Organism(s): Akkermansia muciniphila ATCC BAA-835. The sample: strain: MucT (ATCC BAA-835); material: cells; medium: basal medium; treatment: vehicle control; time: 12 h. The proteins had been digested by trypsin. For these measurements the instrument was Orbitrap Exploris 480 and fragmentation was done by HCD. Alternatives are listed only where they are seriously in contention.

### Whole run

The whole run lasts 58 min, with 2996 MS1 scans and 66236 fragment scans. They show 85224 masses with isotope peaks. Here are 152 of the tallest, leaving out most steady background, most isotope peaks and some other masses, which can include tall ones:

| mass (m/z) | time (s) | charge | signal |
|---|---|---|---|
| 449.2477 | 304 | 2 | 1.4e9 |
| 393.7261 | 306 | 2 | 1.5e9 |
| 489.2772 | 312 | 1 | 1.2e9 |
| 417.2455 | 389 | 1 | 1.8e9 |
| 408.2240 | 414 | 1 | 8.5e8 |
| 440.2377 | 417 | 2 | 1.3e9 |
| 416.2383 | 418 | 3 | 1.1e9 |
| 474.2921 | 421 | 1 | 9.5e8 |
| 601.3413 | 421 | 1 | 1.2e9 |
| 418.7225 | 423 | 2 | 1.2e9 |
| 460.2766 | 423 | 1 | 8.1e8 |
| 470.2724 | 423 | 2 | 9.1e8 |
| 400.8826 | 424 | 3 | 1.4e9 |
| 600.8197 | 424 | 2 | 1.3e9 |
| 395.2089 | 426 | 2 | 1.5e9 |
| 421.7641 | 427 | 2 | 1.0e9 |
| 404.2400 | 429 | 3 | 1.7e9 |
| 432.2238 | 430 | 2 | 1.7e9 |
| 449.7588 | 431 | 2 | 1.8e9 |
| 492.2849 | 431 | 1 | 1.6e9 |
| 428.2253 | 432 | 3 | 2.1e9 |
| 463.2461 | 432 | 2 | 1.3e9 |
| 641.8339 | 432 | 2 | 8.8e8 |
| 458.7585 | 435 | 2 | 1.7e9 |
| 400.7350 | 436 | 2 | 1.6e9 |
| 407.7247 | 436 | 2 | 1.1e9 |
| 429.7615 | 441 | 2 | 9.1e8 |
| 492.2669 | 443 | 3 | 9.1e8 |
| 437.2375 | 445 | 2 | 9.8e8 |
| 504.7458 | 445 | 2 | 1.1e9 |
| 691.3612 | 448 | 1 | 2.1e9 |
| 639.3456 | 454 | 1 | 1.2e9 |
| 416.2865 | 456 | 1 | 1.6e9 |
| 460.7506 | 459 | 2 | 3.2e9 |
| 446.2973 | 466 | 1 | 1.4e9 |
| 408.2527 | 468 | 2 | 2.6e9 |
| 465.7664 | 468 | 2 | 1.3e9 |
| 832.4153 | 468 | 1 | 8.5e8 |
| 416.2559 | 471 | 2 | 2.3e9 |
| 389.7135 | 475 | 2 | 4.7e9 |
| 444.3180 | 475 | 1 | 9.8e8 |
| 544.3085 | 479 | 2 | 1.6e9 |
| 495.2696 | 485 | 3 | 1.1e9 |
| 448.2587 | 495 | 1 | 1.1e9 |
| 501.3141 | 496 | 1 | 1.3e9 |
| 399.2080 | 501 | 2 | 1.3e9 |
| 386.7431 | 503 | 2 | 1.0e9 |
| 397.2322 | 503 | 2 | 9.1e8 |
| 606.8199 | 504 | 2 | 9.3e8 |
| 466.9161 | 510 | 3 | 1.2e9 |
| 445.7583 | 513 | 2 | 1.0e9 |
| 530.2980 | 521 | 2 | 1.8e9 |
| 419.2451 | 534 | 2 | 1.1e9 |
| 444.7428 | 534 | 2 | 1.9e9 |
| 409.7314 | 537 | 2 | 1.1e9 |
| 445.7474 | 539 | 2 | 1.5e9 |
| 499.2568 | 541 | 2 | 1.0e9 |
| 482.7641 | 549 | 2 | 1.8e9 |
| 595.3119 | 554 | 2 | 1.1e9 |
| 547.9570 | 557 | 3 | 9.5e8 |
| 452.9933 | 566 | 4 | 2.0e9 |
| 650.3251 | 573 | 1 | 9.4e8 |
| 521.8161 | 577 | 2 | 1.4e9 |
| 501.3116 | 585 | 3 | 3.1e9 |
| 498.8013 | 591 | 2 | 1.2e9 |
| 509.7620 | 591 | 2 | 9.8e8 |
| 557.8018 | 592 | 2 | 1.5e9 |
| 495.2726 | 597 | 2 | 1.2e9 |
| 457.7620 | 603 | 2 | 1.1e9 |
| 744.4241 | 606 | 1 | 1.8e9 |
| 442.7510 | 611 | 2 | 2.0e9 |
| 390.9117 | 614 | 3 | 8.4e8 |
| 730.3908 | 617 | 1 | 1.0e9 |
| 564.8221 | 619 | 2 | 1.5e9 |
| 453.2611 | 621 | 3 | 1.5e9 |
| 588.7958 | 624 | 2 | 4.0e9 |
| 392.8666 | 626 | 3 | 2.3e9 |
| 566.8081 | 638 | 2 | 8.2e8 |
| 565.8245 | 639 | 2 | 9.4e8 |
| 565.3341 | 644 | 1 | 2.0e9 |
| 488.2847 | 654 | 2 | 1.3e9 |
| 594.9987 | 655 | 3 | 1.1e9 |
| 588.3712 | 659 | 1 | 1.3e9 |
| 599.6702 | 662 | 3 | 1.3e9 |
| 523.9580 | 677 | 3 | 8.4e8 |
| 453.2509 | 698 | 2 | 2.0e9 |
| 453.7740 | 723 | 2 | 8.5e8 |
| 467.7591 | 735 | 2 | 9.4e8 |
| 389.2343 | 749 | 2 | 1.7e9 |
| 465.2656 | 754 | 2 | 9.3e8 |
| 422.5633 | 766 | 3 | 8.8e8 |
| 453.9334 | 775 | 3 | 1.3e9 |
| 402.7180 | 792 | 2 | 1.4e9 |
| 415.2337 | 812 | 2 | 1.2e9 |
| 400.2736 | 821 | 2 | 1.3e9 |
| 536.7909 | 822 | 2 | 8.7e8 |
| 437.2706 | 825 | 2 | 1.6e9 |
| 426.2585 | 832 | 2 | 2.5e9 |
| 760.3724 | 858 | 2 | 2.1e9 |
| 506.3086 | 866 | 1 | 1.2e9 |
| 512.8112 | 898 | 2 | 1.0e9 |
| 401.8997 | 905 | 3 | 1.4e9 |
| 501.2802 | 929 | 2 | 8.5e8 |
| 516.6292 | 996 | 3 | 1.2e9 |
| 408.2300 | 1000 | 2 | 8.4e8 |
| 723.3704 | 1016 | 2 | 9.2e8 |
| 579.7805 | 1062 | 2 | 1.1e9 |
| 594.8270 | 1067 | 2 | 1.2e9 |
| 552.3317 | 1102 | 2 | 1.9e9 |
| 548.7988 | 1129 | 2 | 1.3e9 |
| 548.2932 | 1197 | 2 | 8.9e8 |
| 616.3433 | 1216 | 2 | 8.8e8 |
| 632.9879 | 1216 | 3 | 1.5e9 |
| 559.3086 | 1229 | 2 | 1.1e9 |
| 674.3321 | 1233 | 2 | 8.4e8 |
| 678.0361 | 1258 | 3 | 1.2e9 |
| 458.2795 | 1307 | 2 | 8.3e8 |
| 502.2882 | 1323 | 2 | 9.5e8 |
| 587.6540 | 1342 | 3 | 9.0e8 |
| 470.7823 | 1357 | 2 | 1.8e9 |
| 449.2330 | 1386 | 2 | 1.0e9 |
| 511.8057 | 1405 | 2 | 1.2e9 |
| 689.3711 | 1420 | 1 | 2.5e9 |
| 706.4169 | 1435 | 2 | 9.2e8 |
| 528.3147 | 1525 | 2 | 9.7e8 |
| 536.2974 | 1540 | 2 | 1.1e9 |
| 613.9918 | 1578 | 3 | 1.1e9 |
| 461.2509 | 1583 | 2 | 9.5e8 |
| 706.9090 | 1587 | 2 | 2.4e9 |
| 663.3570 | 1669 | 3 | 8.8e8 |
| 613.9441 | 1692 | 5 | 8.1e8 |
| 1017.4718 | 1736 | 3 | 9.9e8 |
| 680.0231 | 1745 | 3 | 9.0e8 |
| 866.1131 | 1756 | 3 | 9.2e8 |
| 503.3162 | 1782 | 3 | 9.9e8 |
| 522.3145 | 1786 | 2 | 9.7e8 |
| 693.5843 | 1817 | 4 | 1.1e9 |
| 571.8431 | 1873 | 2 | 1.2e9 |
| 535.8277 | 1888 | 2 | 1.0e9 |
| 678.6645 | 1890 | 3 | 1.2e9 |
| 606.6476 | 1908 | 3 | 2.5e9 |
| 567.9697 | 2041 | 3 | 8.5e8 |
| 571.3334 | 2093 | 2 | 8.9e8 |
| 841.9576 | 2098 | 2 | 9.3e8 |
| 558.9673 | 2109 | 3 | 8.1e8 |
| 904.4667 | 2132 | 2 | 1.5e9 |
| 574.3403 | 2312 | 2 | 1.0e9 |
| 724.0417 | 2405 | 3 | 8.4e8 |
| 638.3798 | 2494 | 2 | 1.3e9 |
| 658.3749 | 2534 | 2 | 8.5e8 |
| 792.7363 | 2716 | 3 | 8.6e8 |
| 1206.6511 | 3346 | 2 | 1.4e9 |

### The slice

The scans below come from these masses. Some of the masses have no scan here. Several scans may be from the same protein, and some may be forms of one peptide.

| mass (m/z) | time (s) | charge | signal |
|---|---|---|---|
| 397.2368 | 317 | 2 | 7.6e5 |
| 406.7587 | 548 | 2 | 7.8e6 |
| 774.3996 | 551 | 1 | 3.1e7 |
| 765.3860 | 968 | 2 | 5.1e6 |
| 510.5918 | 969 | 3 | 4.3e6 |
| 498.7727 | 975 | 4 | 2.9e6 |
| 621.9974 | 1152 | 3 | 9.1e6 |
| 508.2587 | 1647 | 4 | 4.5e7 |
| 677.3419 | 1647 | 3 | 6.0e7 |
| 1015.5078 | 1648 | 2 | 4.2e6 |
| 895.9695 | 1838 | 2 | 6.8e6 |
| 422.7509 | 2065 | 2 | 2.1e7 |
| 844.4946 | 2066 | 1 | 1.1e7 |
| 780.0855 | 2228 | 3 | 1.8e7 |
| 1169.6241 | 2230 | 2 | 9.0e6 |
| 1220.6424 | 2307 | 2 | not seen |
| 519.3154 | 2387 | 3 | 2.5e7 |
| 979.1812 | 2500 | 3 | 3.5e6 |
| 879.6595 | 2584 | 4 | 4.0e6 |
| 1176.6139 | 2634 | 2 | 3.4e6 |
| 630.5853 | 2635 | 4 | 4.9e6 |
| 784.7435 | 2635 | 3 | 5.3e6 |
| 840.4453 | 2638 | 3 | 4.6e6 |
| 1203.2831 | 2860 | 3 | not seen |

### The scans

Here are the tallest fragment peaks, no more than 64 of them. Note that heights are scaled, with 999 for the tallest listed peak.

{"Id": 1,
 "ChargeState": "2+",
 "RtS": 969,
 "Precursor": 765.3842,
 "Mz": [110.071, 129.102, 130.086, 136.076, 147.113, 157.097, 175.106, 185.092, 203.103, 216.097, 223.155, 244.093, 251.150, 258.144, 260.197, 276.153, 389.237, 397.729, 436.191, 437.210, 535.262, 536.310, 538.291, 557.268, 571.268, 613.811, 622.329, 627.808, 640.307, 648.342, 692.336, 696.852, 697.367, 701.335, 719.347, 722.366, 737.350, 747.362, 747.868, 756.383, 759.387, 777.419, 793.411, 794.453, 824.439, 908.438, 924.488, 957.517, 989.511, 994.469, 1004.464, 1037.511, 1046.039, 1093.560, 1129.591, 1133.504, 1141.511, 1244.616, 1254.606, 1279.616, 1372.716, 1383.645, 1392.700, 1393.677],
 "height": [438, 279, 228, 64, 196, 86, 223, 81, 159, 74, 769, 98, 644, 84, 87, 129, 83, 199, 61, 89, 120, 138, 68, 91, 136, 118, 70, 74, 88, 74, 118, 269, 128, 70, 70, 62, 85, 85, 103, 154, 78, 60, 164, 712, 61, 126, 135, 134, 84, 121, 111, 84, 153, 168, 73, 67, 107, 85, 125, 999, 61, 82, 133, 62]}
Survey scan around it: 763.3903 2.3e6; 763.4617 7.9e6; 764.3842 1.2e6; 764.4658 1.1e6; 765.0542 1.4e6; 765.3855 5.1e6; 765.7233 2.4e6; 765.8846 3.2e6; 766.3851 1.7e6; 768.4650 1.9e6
Peak labels:
147.113  y1 +K
276.153  y2 +E
389.237  y3 +L
536.310  y4 +F
722.366  y6 +GE
793.411  y7 +A
908.438  y8 +D
1093.560  y10 +GK
1279.616  y12 +GE
640.307  y12(2+)
1392.700  y13 +I
696.852  y13(2+)
251.150  b2 +HI
437.210  b4 +GE
622.329  b6 +GK
737.350  b7 +D
994.469  b10 +AGE
1141.511  b11 +F
571.268  b11(2+)
1254.606  b12 +L
627.808  b12(2+)
1383.645  b13 +E
692.336  b13(2+)
129.102  y1-H2O
130.086  y1-NH3
258.144  y2-H2O
719.347  b7-H2O
223.155  a2
756.383  prec-H2O(2+)
244.093  internal-GEG
110.071  imm(H)
Top hit: HIGEGKDAGEFLEK
P(correct): 99%
Protein: Tryptophan synthase alpha chain (trpA, B2ULH0)

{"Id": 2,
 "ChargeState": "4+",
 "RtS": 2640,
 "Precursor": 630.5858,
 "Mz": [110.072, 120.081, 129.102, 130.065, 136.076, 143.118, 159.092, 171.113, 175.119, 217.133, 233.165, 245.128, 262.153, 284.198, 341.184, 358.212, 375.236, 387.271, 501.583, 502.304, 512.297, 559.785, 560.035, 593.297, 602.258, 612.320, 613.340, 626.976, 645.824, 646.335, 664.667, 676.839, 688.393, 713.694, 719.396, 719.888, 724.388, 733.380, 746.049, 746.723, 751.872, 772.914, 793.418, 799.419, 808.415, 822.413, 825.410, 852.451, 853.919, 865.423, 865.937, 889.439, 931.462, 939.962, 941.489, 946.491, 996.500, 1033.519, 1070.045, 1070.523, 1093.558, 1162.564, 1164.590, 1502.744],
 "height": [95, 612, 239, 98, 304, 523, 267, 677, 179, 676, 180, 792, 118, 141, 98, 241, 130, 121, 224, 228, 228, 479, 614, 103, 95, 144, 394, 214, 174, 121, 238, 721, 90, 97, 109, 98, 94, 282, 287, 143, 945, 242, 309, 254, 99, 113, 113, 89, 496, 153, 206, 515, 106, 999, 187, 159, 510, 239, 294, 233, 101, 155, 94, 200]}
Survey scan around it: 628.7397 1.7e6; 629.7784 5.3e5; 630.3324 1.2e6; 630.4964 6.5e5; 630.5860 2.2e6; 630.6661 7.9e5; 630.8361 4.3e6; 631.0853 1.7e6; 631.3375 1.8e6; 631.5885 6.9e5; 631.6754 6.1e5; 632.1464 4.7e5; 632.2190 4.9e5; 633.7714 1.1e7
Peak labels:
175.119  y1 +R
262.153  y2 +S
375.236  y3 +L
512.297  y4 +H
613.340  y5 +T
799.419  y6 +W
946.491  y7 +F
1033.519  y8 +S
1162.564  y9 +E
645.824  y10(2+) +K
1502.744  y12 +PD
751.872  y12(2+)
501.583  y12(3+)
825.410  y13(2+) +F
853.919  y14(2+) +G
889.439  y15(2+) +A
593.297  y15(3+)
939.962  y16(2+) +T
626.976  y16(3+)
996.500  y17(2+) +I
664.667  y17(3+)
1070.045  y18(2+) +F
713.694  y18(3+)
746.049  y19(3+) +P
559.785  y19(4+)
171.113  b2 +AV
284.198  b3 +I
245.128  y2-NH3
358.212  y3-NH3
931.462  y16-NH3(2+)
852.451  b16-NH3(2+)
1164.590  b21-NH3(2+)
143.118  a2
341.184  internal-PDK
110.072  imm(H)
120.081  imm(F)
159.092  imm(W)
560.035  y19(4+) 13C
Top hit: AVIPFITAGFPDKESFWTHLSR
P(correct): 99%
Protein: Tryptophan synthase alpha chain (trpA, B2ULH0)

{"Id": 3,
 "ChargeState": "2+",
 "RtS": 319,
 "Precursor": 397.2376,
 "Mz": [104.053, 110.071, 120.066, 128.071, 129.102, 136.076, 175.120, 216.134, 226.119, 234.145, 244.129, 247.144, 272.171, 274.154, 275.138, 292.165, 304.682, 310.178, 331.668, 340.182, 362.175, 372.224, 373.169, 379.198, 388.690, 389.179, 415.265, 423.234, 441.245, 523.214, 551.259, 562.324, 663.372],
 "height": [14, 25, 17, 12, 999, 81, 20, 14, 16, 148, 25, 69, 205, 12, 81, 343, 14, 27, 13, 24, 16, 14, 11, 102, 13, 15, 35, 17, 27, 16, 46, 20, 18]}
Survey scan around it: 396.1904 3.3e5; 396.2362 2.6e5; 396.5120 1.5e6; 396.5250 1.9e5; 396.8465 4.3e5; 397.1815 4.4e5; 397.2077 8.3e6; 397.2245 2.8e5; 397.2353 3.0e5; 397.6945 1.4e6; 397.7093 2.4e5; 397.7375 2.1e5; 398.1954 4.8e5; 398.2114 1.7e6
Peak labels:
304.682  y5(2+)
129.102  y1-H2O
Top hit: KGRFSAK
P(correct): 45%
Also possible: other [55%]
Protein: a variant or close relative of Tryptophan synthase alpha chain (trpA, B2ULH0), if the peptide is right

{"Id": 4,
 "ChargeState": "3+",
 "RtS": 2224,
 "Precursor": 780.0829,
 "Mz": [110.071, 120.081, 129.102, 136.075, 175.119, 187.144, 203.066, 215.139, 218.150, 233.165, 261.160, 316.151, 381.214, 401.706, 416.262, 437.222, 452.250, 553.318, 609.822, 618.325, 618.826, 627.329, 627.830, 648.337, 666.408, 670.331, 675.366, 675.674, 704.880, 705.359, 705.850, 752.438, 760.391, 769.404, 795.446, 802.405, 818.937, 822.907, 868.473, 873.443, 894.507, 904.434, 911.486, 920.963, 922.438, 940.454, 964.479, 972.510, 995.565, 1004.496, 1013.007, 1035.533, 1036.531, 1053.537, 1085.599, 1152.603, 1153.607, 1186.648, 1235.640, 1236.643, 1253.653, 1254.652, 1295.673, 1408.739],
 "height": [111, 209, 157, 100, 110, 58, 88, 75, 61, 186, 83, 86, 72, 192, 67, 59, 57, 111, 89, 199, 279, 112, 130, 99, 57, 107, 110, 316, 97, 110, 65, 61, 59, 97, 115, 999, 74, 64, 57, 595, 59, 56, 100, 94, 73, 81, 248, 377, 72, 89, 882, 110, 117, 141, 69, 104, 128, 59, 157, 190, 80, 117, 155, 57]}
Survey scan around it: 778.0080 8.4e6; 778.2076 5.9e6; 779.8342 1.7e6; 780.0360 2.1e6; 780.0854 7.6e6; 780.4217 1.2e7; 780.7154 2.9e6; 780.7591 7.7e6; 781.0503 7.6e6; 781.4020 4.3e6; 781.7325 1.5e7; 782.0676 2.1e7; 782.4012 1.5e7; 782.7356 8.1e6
Peak labels:
175.119  y1 +R
705.359  y6
802.405  y7 +P
401.706  y7(2+)
873.443  y8 +A
437.222  y8(2+)
972.510  y9 +V
1085.599  y10 +L
1186.648  y11 +T
940.454  b9
1053.537  b10 +L
1152.603  b11 +V
1253.653  b12 +T
627.329  b12(2+)
922.438  b9-H2O
1035.533  b10-H2O
1235.640  b12-H2O
618.325  b12-H2O(2+)
187.144  internal-LT-CO
215.139  internal-LT
316.151  internal-SVE
110.071  imm(H)
120.081  imm(F)
618.826  b12-H2O(2+) 13C
627.830  b12(2+) 13C
1036.531  b10-H2O 13C
1153.607  b11 13C
1236.643  b12-H2O 13C
1254.652  b12 13C
Top hit: EAFSPHGLTLVTLVAPNTSVER
P(correct): 90%
Protein: Tryptophan synthase alpha chain (trpA, B2ULH0)
Probable co-eluting peptide: LFESEVVEIGDQTVEIHGIAR (3+), giving b2 261.160, y4 416.262, y5 553.318, y6 666.408, y7 795.446, y9 995.565, y12 1295.673

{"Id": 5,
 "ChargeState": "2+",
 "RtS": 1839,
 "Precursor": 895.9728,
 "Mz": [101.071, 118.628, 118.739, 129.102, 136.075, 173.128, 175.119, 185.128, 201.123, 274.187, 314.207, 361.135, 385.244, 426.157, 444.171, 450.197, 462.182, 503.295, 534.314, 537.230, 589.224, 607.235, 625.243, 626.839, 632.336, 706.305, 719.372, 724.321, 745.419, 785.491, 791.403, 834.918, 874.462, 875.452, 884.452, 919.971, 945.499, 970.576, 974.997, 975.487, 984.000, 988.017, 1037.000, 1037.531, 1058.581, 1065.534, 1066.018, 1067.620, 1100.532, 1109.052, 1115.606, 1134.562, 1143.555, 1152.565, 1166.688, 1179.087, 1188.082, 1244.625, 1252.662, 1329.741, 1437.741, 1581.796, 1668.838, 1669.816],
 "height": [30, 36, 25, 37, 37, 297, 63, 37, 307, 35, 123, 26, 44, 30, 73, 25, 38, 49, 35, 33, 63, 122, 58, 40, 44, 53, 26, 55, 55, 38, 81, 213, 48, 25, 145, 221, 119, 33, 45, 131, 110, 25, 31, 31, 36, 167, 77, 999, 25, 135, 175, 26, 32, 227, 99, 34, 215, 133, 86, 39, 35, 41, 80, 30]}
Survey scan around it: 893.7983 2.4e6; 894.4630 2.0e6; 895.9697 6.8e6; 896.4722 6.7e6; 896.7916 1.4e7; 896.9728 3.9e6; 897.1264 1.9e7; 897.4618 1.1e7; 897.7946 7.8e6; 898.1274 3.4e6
Peak labels:
175.119  y1 +R
785.491  y7
970.576  y10 +GGA
1067.620  y11 +P
534.314  y11(2+)
1166.688  y12 +V
1329.741  y13 +Y
361.135  b4
462.182  b5 +T
625.243  b6 +Y
724.321  b7 +V
444.171  b5-H2O
607.235  b6-H2O
706.305  b7-H2O
136.075  imm(Y)
Top hit: SSDATYVPGGAPSIVTLR
P(correct): 90%
Protein: Type II and III secretion system protein (Amuc_1638, B2UM14)
Probable co-eluting peptide: TVIASSYQAVSGSGQHGIAELETQVR (3+), giving b2 201.123, y2 274.187, b3 314.207, b4 385.244, y4 503.295, y5 632.336, y6 745.419, y7 874.462, y8 945.499, y9 1058.581, y10 1115.606, y11 1252.662, y13 1437.741, y15 1581.796, y16 1668.838

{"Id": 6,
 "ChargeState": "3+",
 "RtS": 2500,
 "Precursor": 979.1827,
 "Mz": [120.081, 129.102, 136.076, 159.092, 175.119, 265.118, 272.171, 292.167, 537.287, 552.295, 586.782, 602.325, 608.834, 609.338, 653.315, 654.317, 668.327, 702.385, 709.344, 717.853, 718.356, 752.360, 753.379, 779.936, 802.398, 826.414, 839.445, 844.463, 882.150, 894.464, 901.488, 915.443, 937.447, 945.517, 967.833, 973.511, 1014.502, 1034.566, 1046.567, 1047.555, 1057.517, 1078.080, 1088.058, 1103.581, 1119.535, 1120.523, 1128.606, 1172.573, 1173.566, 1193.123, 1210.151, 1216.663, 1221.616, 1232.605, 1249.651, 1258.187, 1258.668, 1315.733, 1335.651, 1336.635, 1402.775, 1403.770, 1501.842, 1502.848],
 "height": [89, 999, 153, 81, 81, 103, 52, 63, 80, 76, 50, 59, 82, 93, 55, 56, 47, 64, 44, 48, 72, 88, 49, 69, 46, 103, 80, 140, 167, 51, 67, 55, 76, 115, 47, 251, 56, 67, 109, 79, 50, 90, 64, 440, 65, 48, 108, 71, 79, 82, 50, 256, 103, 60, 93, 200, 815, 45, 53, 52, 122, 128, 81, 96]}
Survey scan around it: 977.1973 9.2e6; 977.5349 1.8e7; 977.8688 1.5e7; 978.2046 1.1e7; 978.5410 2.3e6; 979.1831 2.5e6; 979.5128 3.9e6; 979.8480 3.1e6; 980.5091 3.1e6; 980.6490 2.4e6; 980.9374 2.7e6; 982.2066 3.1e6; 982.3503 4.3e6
Peak labels:
175.119  y1 +R
602.325  y5
844.463  y8 +GGK
945.517  y9 +T
1046.567  y10 +T
1103.581  y11 +G
552.295  y11(2+)
1216.663  y12 +L
608.834  y12(2+)
1315.733  y13 +V
1402.775  y14 +S
1501.842  y15 +V
1258.187  y24(2+)
1403.770  y26(2+) +YK
1172.573  b10
586.782  b10(2+)
1335.651  b11 +Y
668.327  b11(2+)
717.853  b12(2+) +V
1249.651  y24-NH3(2+)
709.344  b12-NH3(2+)
802.398  b14-NH3(2+)
265.118  a2
973.511  prec-NH3(3+)
292.167  internal-YK
120.081  imm(F)
136.076  imm(Y)
609.338  y12(2+) 13C
718.356  b12(2+) 13C
1173.566  b10 13C
1502.848  y15 13C
Top hit: EYKPYTSGFVYVVSVLGTTGGKANLER
P(correct): 99%
Protein: Tryptophan synthase alpha chain (trpA, B2ULH0)

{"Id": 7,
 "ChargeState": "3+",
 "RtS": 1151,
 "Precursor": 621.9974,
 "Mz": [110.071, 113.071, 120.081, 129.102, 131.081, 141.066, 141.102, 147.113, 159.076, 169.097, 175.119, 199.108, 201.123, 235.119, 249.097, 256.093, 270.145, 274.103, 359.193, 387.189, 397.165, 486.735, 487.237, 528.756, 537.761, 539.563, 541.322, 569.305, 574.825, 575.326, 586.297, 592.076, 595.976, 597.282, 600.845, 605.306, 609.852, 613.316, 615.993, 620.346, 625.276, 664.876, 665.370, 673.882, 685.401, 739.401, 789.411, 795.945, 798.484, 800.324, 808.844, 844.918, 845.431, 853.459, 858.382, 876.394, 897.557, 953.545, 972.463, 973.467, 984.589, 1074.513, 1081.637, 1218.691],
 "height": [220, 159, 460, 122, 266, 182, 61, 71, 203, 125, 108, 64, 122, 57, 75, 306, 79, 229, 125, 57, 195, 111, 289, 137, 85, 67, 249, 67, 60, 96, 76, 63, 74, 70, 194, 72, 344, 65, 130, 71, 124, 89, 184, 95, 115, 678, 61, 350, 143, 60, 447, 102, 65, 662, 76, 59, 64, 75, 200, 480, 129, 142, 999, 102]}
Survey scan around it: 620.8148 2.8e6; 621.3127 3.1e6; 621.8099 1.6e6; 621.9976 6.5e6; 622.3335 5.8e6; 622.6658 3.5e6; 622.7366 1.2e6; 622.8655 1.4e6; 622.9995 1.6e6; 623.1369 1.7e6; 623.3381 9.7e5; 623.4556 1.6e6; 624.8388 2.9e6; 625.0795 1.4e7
Peak labels:
147.113  y1 +K
685.401  y6
798.484  y7 +I
897.557  y8 +V
984.589  y9 +S
1081.637  y10 +P
541.322  y10(2+)
1218.691  y11 +H
609.852  y11(2+)
673.882  y12(2+) +Q
739.401  y13(2+) +M
795.945  y14(2+) +I
853.459  y15(2+) +D
159.076  b2 +GT
274.103  b3 +D
387.189  b4 +I
129.102  y1-H2O
569.305  y5-NH3
600.845  y11-H2O(2+)
664.876  y12-H2O(2+)
665.370  y12-NH3(2+)
141.066  b2-H2O
256.093  b3-H2O
131.081  a2
359.193  a4
615.993  prec-H2O(3+)
235.119  internal-HP
397.165  internal-MQH
110.071  imm(H)
Top hit: GTDIMQHPSVIVRPGEK
P(correct): 99%
Protein: Type II and III secretion system protein (Amuc_1638, B2UM14)

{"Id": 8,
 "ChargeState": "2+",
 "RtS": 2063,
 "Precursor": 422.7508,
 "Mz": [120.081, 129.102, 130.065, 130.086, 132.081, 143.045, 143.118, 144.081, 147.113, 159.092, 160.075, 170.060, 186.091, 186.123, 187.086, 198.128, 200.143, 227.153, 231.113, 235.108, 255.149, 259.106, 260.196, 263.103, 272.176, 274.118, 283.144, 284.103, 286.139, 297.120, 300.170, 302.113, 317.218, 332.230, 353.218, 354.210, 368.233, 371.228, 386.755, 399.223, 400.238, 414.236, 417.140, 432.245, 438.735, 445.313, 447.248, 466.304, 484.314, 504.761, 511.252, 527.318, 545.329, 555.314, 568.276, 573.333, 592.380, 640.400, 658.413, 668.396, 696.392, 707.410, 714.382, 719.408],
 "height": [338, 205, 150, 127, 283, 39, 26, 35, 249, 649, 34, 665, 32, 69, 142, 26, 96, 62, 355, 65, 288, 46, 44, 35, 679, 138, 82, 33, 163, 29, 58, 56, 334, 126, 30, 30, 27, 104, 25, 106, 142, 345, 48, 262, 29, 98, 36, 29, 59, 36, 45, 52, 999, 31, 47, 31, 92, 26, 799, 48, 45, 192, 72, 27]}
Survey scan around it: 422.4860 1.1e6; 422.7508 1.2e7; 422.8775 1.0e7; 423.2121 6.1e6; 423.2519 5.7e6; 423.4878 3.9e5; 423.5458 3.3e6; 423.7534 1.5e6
Peak labels:
147.113  y1 +K
260.196  y2 +L
317.218  y3 +G
432.245  y4 +D
545.329  y5 +L
658.413  y6 +I
300.170  b2 +WI
129.102  y1-H2O
130.086  y1-NH3
527.318  y5-H2O
640.400  y6-H2O
272.176  a2
414.236  prec-NH3(2+)
286.139  internal-LDG
399.223  internal-ILDG
159.092  imm(W)
Top hit: WILDGLK
P(correct): 99%
Protein: Tryptophan synthase alpha chain (trpA, B2ULH0)

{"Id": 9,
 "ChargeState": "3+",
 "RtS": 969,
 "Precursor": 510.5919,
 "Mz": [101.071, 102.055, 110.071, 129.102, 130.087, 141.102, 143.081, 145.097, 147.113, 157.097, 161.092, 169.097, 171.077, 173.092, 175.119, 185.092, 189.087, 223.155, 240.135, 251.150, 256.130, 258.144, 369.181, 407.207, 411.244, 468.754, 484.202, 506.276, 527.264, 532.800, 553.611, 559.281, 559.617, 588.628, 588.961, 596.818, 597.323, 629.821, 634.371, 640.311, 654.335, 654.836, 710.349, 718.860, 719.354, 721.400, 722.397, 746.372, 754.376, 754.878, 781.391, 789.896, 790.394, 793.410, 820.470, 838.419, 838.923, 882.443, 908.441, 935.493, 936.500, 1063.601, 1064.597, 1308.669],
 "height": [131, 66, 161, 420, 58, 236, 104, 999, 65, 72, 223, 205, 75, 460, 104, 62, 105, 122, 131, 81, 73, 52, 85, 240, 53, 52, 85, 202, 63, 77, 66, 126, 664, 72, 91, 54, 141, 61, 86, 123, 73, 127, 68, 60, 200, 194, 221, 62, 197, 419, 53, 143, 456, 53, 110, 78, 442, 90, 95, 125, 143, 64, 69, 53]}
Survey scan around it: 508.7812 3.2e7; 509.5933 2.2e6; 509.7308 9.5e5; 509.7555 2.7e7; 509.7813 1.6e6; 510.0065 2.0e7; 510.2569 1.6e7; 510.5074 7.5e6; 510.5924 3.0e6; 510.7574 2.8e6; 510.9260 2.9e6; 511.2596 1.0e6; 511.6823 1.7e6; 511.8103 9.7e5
Same neutral mass as scan 1, at another charge and at about the same time. Shared peaks include that scan's b2, y1, y7, y8 and y12(2+).
Peak labels:
147.113  y1 +K
793.410  y7
908.441  y8 +D
640.311  y12(2+)
251.150  b2 +HI
369.181  b7(2+)
129.102  y1-H2O
130.087  y1-NH3
258.144  y2-H2O
719.354  b7-H2O
790.394  b8-H2O
223.155  a2
102.055  imm(E)
110.071  imm(H)
Top hit: HIGEGKDAGEFLEK
P(correct): 90%
Protein: Tryptophan synthase alpha chain (trpA, B2ULH0)
Probable co-eluting peptide: TATSPAAEDEKDVSKVTMR (4+), giving b2 173.092, y1 175.119, y3 407.207, y4 506.276, y5 634.371, y6 721.400, y7 820.470, y8 935.493, y9 1063.601

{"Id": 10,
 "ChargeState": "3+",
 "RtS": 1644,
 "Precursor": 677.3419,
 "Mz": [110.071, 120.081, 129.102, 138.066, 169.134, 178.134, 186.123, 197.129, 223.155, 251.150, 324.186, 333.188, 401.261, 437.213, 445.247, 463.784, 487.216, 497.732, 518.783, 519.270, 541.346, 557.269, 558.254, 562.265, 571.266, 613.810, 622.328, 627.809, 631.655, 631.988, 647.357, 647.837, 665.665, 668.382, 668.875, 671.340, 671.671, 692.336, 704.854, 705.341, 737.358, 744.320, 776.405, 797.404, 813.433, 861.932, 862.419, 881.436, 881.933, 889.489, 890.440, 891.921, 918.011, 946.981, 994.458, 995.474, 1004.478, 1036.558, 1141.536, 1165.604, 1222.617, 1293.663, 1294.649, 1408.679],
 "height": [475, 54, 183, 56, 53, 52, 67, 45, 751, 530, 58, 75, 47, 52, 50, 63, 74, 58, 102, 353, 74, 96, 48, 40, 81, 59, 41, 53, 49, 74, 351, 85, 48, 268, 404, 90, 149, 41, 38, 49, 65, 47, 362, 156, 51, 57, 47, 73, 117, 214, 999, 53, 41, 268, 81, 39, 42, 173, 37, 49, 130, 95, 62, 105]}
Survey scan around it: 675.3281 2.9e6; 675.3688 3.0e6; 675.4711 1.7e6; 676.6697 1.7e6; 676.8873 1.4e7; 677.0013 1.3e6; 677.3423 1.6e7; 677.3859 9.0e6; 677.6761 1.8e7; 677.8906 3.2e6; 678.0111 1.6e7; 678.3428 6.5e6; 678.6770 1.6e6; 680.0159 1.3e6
Relative to scan 9, this peptide measures about 500.25 Da heavier. The peaks in common include that scan's b2. Shifted by that mass, divided by the ion's charge: that scan's y1 to 647.357 (y5 here), y7 to 1293.663 (y11 here), y8 to 1408.679 (y12 here), y12(2+) to 890.440 (y16(2+) here).
Peak labels:
333.188  y3 +TRG
519.270  y4 +W
647.357  y5 +K
324.186  y5(2+)
776.405  y6 +E
889.489  y7 +L
445.247  y7(2+)
1036.558  y8 +F
518.783  y8(2+)
1165.604  y9 +E
1222.617  y10 +G
1293.663  y11 +A
1408.679  y12 +D
704.854  y12(2+)
797.404  y14(2+) +GK
861.932  y15(2+) +E
890.440  y16(2+) +G
946.981  y17(2+) +I
631.655  y17(3+)
251.150  b2 +HI
437.213  b4 +GE
622.328  b6 +GK
737.358  b7 +D
994.458  b10 +AGE
497.732  b10(2+)
1141.536  b11 +F
571.266  b11(2+)
627.809  b12(2+) +L
692.336  b13(2+) +E
881.436  y16-H2O(2+)
881.933  y16-NH3(2+)
562.265  b11-H2O(2+)
223.155  a2
671.340  prec-H2O(3+)
671.671  prec-NH3(3+)
186.123  internal-GK
110.071  imm(H)
120.081  imm(F)
631.988  y17(3+) 13C
Top hit: HIGEGKDAGEFLEKWTRG
P(correct): 99%
Protein: Tryptophan synthase alpha chain (trpA, B2ULH0)

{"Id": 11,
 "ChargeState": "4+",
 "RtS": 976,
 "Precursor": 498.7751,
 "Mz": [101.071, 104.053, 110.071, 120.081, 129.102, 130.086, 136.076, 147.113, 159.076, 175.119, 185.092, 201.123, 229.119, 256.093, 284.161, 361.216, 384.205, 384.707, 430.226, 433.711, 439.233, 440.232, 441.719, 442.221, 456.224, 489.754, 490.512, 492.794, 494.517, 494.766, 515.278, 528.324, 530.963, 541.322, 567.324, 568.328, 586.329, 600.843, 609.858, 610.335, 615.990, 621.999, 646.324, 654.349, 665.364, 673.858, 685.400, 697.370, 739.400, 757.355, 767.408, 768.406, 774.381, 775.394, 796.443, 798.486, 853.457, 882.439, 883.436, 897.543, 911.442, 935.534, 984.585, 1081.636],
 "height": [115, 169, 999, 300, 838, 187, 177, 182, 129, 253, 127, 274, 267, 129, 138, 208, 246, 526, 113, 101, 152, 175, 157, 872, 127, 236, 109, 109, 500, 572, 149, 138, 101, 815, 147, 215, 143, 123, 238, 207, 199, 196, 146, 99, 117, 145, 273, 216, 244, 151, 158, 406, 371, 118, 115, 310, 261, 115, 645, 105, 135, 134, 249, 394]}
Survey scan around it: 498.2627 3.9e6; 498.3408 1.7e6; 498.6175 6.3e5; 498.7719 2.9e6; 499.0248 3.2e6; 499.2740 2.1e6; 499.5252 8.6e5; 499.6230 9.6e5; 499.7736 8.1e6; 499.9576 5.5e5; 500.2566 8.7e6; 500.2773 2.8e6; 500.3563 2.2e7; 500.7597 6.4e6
Compared with scan 7, the neutral mass is about 128.10 Da heavier. The peaks in common include that scan's y7, y8, y9, y10, y10(2+), y11(2+), y13(2+) and y15(2+). Moved by the same mass: that scan's b4 to 515.278 (b5 here).
Peak labels:
147.113  y1 +K
430.226  y4 +PGE
586.329  y5 +R
685.400  y6 +V
798.486  y7 +I
897.543  y8 +V
984.585  y9 +S
492.794  y9(2+)
1081.636  y10 +P
541.322  y10(2+)
361.216  y10(3+)
609.858  y11(2+) +H
739.400  y13(2+) +MQ
530.963  y14(3+) +I
853.457  y15(2+) +D
621.999  y17(3+) +GT
515.278  b5
646.324  b6 +M
774.381  b7 +Q
911.442  b8 +H
456.224  b8(2+)
654.349  b12(2+)
615.990  b17(3+)
129.102  y1-H2O
130.086  y1-NH3
568.328  y5-H2O
600.843  y11-H2O(2+)
665.364  y12-NH3(2+)
757.355  b7-NH3
494.517  prec-NH3(4+)
159.076  internal-GT
185.092  internal-PS
201.123  internal-DI-CO
229.119  internal-DI
284.161  internal-PSV
101.071  imm(Q)
104.053  imm(M)
110.071  imm(H)
494.766  prec-NH3(4+) 13C
Top hit: KGTDIMQHPSVIVRPGEK
P(correct): 99%
Protein: Type II and III secretion system protein (Amuc_1638, B2UM14)

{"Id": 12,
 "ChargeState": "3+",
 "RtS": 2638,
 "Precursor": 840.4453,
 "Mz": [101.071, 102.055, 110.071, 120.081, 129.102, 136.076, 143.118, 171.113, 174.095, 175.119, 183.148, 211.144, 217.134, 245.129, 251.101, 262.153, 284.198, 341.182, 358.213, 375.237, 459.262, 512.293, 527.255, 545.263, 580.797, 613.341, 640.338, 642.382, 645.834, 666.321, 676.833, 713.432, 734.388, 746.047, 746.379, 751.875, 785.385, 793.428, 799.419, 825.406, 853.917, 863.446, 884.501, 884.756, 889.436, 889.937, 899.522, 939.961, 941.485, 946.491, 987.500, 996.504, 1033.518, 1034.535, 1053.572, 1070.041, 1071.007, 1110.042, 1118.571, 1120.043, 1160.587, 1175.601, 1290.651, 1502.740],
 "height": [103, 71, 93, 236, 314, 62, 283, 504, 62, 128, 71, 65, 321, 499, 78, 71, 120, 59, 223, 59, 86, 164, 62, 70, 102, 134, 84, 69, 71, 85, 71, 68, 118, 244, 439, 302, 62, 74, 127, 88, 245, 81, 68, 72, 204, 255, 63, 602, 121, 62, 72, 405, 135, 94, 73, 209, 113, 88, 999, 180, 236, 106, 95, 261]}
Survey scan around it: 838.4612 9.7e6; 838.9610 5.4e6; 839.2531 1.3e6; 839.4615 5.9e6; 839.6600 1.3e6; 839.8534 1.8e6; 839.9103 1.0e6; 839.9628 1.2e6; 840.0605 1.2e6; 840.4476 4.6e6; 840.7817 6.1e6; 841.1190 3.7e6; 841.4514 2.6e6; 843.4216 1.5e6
The same neutral mass as scan 2, in a different charge state and at about the same time. Recurring here: that scan's y12(2+), y13(2+), y14(2+), y15(2+), y16(2+), y17(2+), y18(2+) and y19(3+).
Peak labels:
175.119  y1 +R
262.153  y2 +S
375.237  y3 +L
512.293  y4 +H
613.341  y5 +T
799.419  y6 +W
946.491  y7 +F
1033.518  y8 +S
1290.651  y10 +KE
645.834  y10(2+)
1502.740  y12 +PD
751.875  y12(2+)
825.406  y13(2+) +F
853.917  y14(2+) +G
889.436  y15(2+) +A
939.961  y16(2+) +T
996.504  y17(2+) +I
1070.041  y18(2+) +F
1118.571  y19(2+) +P
746.047  y19(3+)
171.113  b2 +AV
284.198  b3 +I
245.129  y2-NH3
358.213  y3-NH3
987.500  y17-H2O(2+)
1110.042  y19-NH3(2+)
143.118  a2
183.148  internal-IP-CO
211.144  internal-IP
341.182  internal-PDK
459.262  internal-PFIT
102.055  imm(E)
110.071  imm(H)
120.081  imm(F)
746.379  y19(3+) 13C
889.937  y15(2+) 13C
Top hit: AVIPFITAGFPDKESFWTHLSR
P(correct): 99%
Protein: Tryptophan synthase alpha chain (trpA, B2ULH0)

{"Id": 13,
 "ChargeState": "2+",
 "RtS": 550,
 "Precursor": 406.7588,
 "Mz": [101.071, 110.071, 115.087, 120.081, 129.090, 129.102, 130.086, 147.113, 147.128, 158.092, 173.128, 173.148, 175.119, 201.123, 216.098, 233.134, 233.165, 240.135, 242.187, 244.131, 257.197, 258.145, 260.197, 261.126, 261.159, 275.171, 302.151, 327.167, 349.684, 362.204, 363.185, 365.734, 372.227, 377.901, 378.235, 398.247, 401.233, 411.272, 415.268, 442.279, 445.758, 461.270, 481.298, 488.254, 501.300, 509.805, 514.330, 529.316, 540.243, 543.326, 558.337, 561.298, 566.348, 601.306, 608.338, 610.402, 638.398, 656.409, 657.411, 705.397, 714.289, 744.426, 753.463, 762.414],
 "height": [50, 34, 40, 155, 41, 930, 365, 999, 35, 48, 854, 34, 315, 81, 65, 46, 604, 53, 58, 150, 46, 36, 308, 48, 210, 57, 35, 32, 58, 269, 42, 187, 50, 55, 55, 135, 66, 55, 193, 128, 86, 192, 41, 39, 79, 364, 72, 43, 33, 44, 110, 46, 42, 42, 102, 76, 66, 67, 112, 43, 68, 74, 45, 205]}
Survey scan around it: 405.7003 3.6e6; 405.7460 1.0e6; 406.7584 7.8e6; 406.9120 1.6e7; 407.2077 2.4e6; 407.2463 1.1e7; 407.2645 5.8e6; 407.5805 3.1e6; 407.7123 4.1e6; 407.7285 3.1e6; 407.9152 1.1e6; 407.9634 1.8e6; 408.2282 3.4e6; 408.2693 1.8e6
Peak labels:
175.119  y1 +R
543.326  y5
656.409  y6 +L
442.279  b4
638.398  b6 +PV
158.092  y1-NH3
610.402  a6
398.247  prec-NH3(2+)
Top hit: RLTAPVR
P(correct): 65%
Also possible: other [35%]
Protein: Type II and III secretion system protein (Amuc_1638, B2UM14), if the peptide is right
Probable co-eluting peptide: SLKKGPFVSQK (3+), giving y1 147.113, b2 201.123, y2 275.171, y3 362.204, y4 461.270, y5 608.338, y6 705.397, y7 762.414

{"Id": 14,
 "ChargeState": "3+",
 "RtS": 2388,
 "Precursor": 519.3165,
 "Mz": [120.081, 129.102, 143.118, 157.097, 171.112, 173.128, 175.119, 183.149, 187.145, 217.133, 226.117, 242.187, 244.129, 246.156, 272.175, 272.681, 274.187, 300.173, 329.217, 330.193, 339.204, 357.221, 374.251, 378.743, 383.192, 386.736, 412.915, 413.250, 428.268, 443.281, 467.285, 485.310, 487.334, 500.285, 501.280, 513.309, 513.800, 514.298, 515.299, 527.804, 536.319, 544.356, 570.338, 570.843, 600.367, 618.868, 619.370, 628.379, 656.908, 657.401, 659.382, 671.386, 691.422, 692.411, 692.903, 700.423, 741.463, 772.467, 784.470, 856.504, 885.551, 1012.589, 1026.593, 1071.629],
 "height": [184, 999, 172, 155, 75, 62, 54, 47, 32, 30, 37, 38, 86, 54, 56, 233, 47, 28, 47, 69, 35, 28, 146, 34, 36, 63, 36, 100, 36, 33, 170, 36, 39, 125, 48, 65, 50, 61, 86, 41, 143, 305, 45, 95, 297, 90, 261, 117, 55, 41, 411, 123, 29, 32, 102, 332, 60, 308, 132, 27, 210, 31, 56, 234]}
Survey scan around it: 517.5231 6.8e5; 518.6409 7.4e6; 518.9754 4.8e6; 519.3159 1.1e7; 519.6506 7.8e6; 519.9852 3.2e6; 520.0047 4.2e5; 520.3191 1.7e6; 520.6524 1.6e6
Peak labels:
175.119  y1 +R
246.156  y2 +A
374.251  y3 +K
487.334  y4 +L
544.356  y5 +G
272.681  y5(2+)
659.382  y6 +D
330.193  y6(2+)
772.467  y7 +L
386.736  y7(2+)
885.551  y8 +I
443.281  y8(2+)
1071.629  y9 +W
536.319  y9(2+)
600.367  y10(2+) +K
656.908  y11(2+) +L
700.423  y12(2+) +S
467.285  y12(3+)
157.097  b2 +GV
244.129  b3 +S
485.310  b5 +LK
671.386  b6 +W
784.470  b7 +I
1012.589  b9 +LD
357.221  y3-NH3
527.804  y9-NH3(2+)
226.117  b3-H2O
339.204  b4-H2O
129.102  a2
513.309  prec-H2O(3+)
242.187  internal-LK
272.175  internal-WI-CO
300.173  internal-WI
329.217  internal-SLK
428.268  internal-LKW
515.299  internal-SLKW
Top hit: GVSLKWILDGLKAR
P(correct): 99%
Protein: Tryptophan synthase alpha chain (trpA, B2ULH0)
Probable co-eluting peptide: AVFPLGDLLKPEVR (3+), giving b2 171.112, y2 274.187, y4 500.285, y5 628.379, y6 741.463, y9 1026.593

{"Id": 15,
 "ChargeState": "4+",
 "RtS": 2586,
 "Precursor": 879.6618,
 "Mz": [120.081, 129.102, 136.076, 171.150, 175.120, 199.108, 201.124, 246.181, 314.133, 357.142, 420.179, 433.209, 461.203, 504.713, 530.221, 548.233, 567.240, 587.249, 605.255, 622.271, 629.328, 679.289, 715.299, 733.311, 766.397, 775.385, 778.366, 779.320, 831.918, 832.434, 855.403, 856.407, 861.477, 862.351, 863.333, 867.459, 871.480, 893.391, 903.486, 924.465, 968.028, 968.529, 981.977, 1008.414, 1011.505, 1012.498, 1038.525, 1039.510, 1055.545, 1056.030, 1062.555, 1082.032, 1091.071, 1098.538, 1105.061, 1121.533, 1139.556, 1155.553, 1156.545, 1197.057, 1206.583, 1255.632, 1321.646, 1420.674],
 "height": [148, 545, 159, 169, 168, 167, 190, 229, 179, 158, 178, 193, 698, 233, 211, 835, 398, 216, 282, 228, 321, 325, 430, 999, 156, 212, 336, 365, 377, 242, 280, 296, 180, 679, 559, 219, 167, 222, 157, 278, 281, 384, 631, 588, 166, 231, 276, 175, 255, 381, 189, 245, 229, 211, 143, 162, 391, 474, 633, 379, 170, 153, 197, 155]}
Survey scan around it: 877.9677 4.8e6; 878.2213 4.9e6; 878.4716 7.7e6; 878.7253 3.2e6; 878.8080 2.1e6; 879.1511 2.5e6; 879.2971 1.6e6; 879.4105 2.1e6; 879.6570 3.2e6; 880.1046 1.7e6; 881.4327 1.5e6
Peak labels: -
Top hit: no peptide assigned

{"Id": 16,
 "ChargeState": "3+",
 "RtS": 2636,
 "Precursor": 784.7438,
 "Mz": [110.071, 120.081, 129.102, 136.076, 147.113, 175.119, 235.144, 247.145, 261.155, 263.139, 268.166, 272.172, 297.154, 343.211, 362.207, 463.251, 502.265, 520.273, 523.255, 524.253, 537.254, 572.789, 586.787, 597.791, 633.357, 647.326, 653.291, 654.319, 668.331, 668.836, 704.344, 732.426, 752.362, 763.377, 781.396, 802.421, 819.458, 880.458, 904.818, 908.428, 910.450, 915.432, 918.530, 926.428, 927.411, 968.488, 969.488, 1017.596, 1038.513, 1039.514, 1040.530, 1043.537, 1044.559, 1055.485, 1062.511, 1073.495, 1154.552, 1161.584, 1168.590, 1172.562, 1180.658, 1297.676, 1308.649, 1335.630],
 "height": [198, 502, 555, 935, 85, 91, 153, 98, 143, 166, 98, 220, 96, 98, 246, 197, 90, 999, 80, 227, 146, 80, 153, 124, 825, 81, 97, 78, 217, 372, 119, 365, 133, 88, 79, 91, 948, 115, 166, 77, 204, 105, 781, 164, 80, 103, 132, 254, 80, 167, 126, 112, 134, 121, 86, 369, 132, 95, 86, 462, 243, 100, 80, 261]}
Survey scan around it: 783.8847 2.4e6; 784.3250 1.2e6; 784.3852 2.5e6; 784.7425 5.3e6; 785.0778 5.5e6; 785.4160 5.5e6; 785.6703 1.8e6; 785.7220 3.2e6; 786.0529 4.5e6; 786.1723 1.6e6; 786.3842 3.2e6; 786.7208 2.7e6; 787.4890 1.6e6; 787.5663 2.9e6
Compared with scan 6, this peptide measures about 583.32 Da lighter. Shared peaks include that scan's b10, b10(2+) and b11. Shifted by that mass: that scan's y9 to 362.207 (y4 here), y10 to 463.251 (y5 here), y11 to 520.273 (y6 here), y12 to 633.357 (y7 here), y13 to 732.426 (y8 here).
Peak labels:
147.113  y1 +K
261.155  y3 +GG
362.207  y4 +T
463.251  y5 +T
520.273  y6 +G
633.357  y7 +L
732.426  y8 +V
819.458  y9 +S
918.530  y10 +V
1017.596  y11 +V
1180.658  y12 +Y
926.428  b8
1073.495  b9 +F
537.254  b9(2+)
1172.562  b10 +V
586.787  b10(2+)
1335.630  b11 +Y
129.102  y1-H2O
502.265  y6-H2O
1055.485  b9-H2O
1154.552  b10-H2O
235.144  internal-VY-CO
247.145  internal-FV
263.139  internal-VY
653.291  internal-PYTSGF
120.081  imm(F)
136.076  imm(Y)
Top hit: EYKPYTSGFVYVVSVLGTTGGK
P(correct): 99%
Protein: Tryptophan synthase alpha chain (trpA, B2ULH0)

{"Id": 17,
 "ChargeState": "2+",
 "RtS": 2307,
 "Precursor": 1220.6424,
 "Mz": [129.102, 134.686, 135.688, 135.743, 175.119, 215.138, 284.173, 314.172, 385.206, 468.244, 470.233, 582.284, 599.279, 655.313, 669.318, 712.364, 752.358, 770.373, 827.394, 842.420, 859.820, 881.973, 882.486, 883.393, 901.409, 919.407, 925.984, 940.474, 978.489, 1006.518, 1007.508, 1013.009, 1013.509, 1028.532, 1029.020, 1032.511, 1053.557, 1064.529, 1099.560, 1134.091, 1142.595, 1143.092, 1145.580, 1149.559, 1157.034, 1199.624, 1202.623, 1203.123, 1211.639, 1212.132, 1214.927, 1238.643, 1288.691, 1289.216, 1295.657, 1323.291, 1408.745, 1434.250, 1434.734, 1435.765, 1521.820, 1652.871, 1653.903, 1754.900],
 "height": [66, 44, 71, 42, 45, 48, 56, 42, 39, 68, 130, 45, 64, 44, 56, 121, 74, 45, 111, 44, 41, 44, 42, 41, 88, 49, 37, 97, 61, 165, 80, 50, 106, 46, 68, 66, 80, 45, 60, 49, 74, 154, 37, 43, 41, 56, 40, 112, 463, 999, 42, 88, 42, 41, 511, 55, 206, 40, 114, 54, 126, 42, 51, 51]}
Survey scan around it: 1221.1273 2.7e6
Peak labels:
175.119  y1 +R
1435.765  b12
470.233  y4-H2O
881.973  b15-H2O(2+)
1211.639  prec-H2O(2+)
1212.132  prec-NH3(2+)
Top hit: AARLIYIPERDHTFPATSPER
P(correct): 25%
Also possible: SAGTPLLNMFIYTPELFDVRR [5%]; other [70%]
Different peptides fit this precursor.

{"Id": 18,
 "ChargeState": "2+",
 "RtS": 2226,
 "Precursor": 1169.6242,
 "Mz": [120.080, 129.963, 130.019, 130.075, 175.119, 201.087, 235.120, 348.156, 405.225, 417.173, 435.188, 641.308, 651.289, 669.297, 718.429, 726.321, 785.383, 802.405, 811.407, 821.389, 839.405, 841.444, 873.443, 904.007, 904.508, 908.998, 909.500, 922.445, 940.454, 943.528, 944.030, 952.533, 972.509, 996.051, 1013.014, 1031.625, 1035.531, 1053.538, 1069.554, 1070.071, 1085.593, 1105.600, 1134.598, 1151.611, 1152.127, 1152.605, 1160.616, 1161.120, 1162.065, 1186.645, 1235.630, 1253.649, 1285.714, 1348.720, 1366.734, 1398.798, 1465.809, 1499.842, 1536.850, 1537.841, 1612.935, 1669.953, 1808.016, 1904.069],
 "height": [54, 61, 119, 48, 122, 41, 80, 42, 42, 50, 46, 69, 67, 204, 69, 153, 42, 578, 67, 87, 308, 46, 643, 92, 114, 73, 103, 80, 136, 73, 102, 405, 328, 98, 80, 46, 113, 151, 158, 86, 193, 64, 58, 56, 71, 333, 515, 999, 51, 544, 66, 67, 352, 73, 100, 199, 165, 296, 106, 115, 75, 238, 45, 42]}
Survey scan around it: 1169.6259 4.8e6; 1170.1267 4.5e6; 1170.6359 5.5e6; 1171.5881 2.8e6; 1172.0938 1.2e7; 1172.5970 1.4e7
The same neutral mass as scan 4, at another charge and at about the same time. Shared peaks include that scan's b11, b12, y1, y7, y8, y9, y10 and y11.
Peak labels:
175.119  y1 +R
802.405  y7
873.443  y8 +A
972.509  y9 +V
1085.593  y10 +L
1186.645  y11 +T
1285.714  y12 +V
1398.798  y13 +L
1499.842  y14 +T
1612.935  y15 +L
1669.953  y16 +G
904.007  y17(2+) +H
1904.069  y18 +P
952.533  y18(2+)
996.051  y19(2+) +S
201.087  b2 +EA
348.156  b3 +F
435.188  b4 +S
669.297  b6 +PH
726.321  b7 +G
839.405  b8 +L
940.454  b9 +T
1053.538  b10 +L
1152.605  b11 +V
1253.649  b12 +T
1366.734  b13 +L
1465.809  b14 +V
1536.850  b15 +A
785.383  y7-NH3
943.528  y18-H2O(2+)
417.173  b4-H2O
651.289  b6-H2O
821.389  b8-H2O
922.445  b9-H2O
1035.531  b10-H2O
1134.598  b11-H2O
1348.720  b13-H2O
641.308  a6
811.407  a8
1160.616  prec-H2O(2+)
1161.120  prec-NH3(2+)
235.120  internal-PH
405.225  internal-PHGL
120.080  imm(F)
904.508  y17(2+) 13C
944.030  y18-H2O(2+) 13C
1537.841  b15 13C
Top hit: EAFSPHGLTLVTLVAPNTSVER
P(correct): 99%
Protein: Tryptophan synthase alpha chain (trpA, B2ULH0)

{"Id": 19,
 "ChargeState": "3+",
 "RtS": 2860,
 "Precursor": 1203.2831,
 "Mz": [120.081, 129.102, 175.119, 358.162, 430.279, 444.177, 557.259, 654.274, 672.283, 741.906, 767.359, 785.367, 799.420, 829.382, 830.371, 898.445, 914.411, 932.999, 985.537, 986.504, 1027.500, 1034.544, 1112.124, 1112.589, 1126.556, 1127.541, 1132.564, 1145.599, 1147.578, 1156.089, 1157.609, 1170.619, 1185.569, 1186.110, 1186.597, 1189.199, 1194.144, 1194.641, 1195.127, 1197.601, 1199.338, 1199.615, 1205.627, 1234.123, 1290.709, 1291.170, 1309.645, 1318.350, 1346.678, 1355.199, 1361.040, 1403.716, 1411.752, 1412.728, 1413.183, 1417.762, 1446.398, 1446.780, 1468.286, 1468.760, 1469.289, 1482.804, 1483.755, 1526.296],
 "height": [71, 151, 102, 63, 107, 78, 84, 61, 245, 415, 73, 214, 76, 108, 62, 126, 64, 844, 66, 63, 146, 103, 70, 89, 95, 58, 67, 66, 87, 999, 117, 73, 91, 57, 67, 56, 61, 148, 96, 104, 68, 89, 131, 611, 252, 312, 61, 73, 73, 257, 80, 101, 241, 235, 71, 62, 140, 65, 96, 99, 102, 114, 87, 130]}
Peak labels:
175.119  y1 +R
430.279  y4 +ALA
1482.804  y14
741.906  y14(2+)
799.420  y15(2+) +D
932.999  y18(2+) +PVA
1156.089  y22(2+)
1205.627  y23(2+) +V
1234.123  y24(2+) +G
1355.199  y26(2+) +EI
1411.752  y27(2+) +I
1468.286  y28(2+) +I
358.162  b3 +IDE
557.259  b6 +AGA
672.283  b7 +D
785.367  b8 +I
898.445  b9 +I
1027.500  b10 +E
1197.601  b12 +IG
1147.578  y22-NH3(2+)
1346.678  y26-NH3(2+)
654.274  b7-H2O
767.359  b8-H2O
120.081  imm(F)
Top hit: IDEAGADIIEIGVPFSDPVADGPVIEQASRDALAR via the M+1 peak
P(correct): 90%
Protein: Tryptophan synthase alpha chain (trpA, B2ULH0)

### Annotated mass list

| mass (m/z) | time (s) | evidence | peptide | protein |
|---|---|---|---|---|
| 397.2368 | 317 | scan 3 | KGRFSAK (only a guess) | a variant or close relative of trpA, if the peptide is right |
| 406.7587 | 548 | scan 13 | RLTAPVR (uncertain) | Type II and III secretion system protein (B2UM14), if the peptide is right |
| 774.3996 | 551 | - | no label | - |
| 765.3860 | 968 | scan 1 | HIGEGKDAGEFLEK | trpA |
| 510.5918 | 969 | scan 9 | HIGEGKDAGEFLEK | trpA |
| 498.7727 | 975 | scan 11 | KGTDIMQHPSVIVRPGEK | Type II and III secretion system protein (B2UM14) |
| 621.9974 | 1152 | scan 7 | GTDIMQHPSVIVRPGEK | Type II and III secretion system protein (B2UM14) |
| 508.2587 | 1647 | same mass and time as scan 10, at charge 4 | HIGEGKDAGEFLEKWTRG | trpA |
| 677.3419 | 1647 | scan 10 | HIGEGKDAGEFLEKWTRG | trpA |
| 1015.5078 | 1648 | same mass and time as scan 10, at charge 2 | HIGEGKDAGEFLEKWTRG | trpA |
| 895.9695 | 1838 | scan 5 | SSDATYVPGGAPSIVTLR | Type II and III secretion system protein (B2UM14) |
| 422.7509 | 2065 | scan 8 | WILDGLK | trpA |
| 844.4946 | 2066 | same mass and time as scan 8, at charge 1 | WILDGLK | trpA |
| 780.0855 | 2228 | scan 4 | EAFSPHGLTLVTLVAPNTSVER | trpA |
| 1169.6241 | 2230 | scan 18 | EAFSPHGLTLVTLVAPNTSVER | trpA |
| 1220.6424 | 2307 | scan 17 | AARLIYIPERDHTFPATSPER (only a guess) | - |
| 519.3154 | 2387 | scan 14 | GVSLKWILDGLKAR | trpA |
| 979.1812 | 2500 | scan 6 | EYKPYTSGFVYVVSVLGTTGGKANLER | trpA |
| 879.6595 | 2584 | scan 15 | no label | - |
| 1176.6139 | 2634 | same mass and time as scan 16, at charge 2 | EYKPYTSGFVYVVSVLGTTGGK | trpA |
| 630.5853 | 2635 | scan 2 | AVIPFITAGFPDKESFWTHLSR | trpA |
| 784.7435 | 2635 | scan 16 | EYKPYTSGFVYVVSVLGTTGGK | trpA |
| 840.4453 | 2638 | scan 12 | AVIPFITAGFPDKESFWTHLSR | trpA |
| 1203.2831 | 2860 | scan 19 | IDEAGADIIEIGVPFSDPVADGPVIEQASRDALAR via the M+1 peak | trpA |

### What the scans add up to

- Scans 1, 2, 4, 6, 8, 9, 10, 12, 14, 16, 18 and 19: 9 peptides of Tryptophan synthase alpha chain (trpA, B2ULH0). These scans cover residues 23-93, 145-166, 169-195 and 245-262 of its 262 residues. Scan 3 may belong here too.
- Scans 5, 7 and 11: 3 peptides of Type II and III secretion system protein (Amuc_1638, B2UM14). These scans cover residues 552-569 and 588-605 of its 833 residues. Scan 13 may belong here too.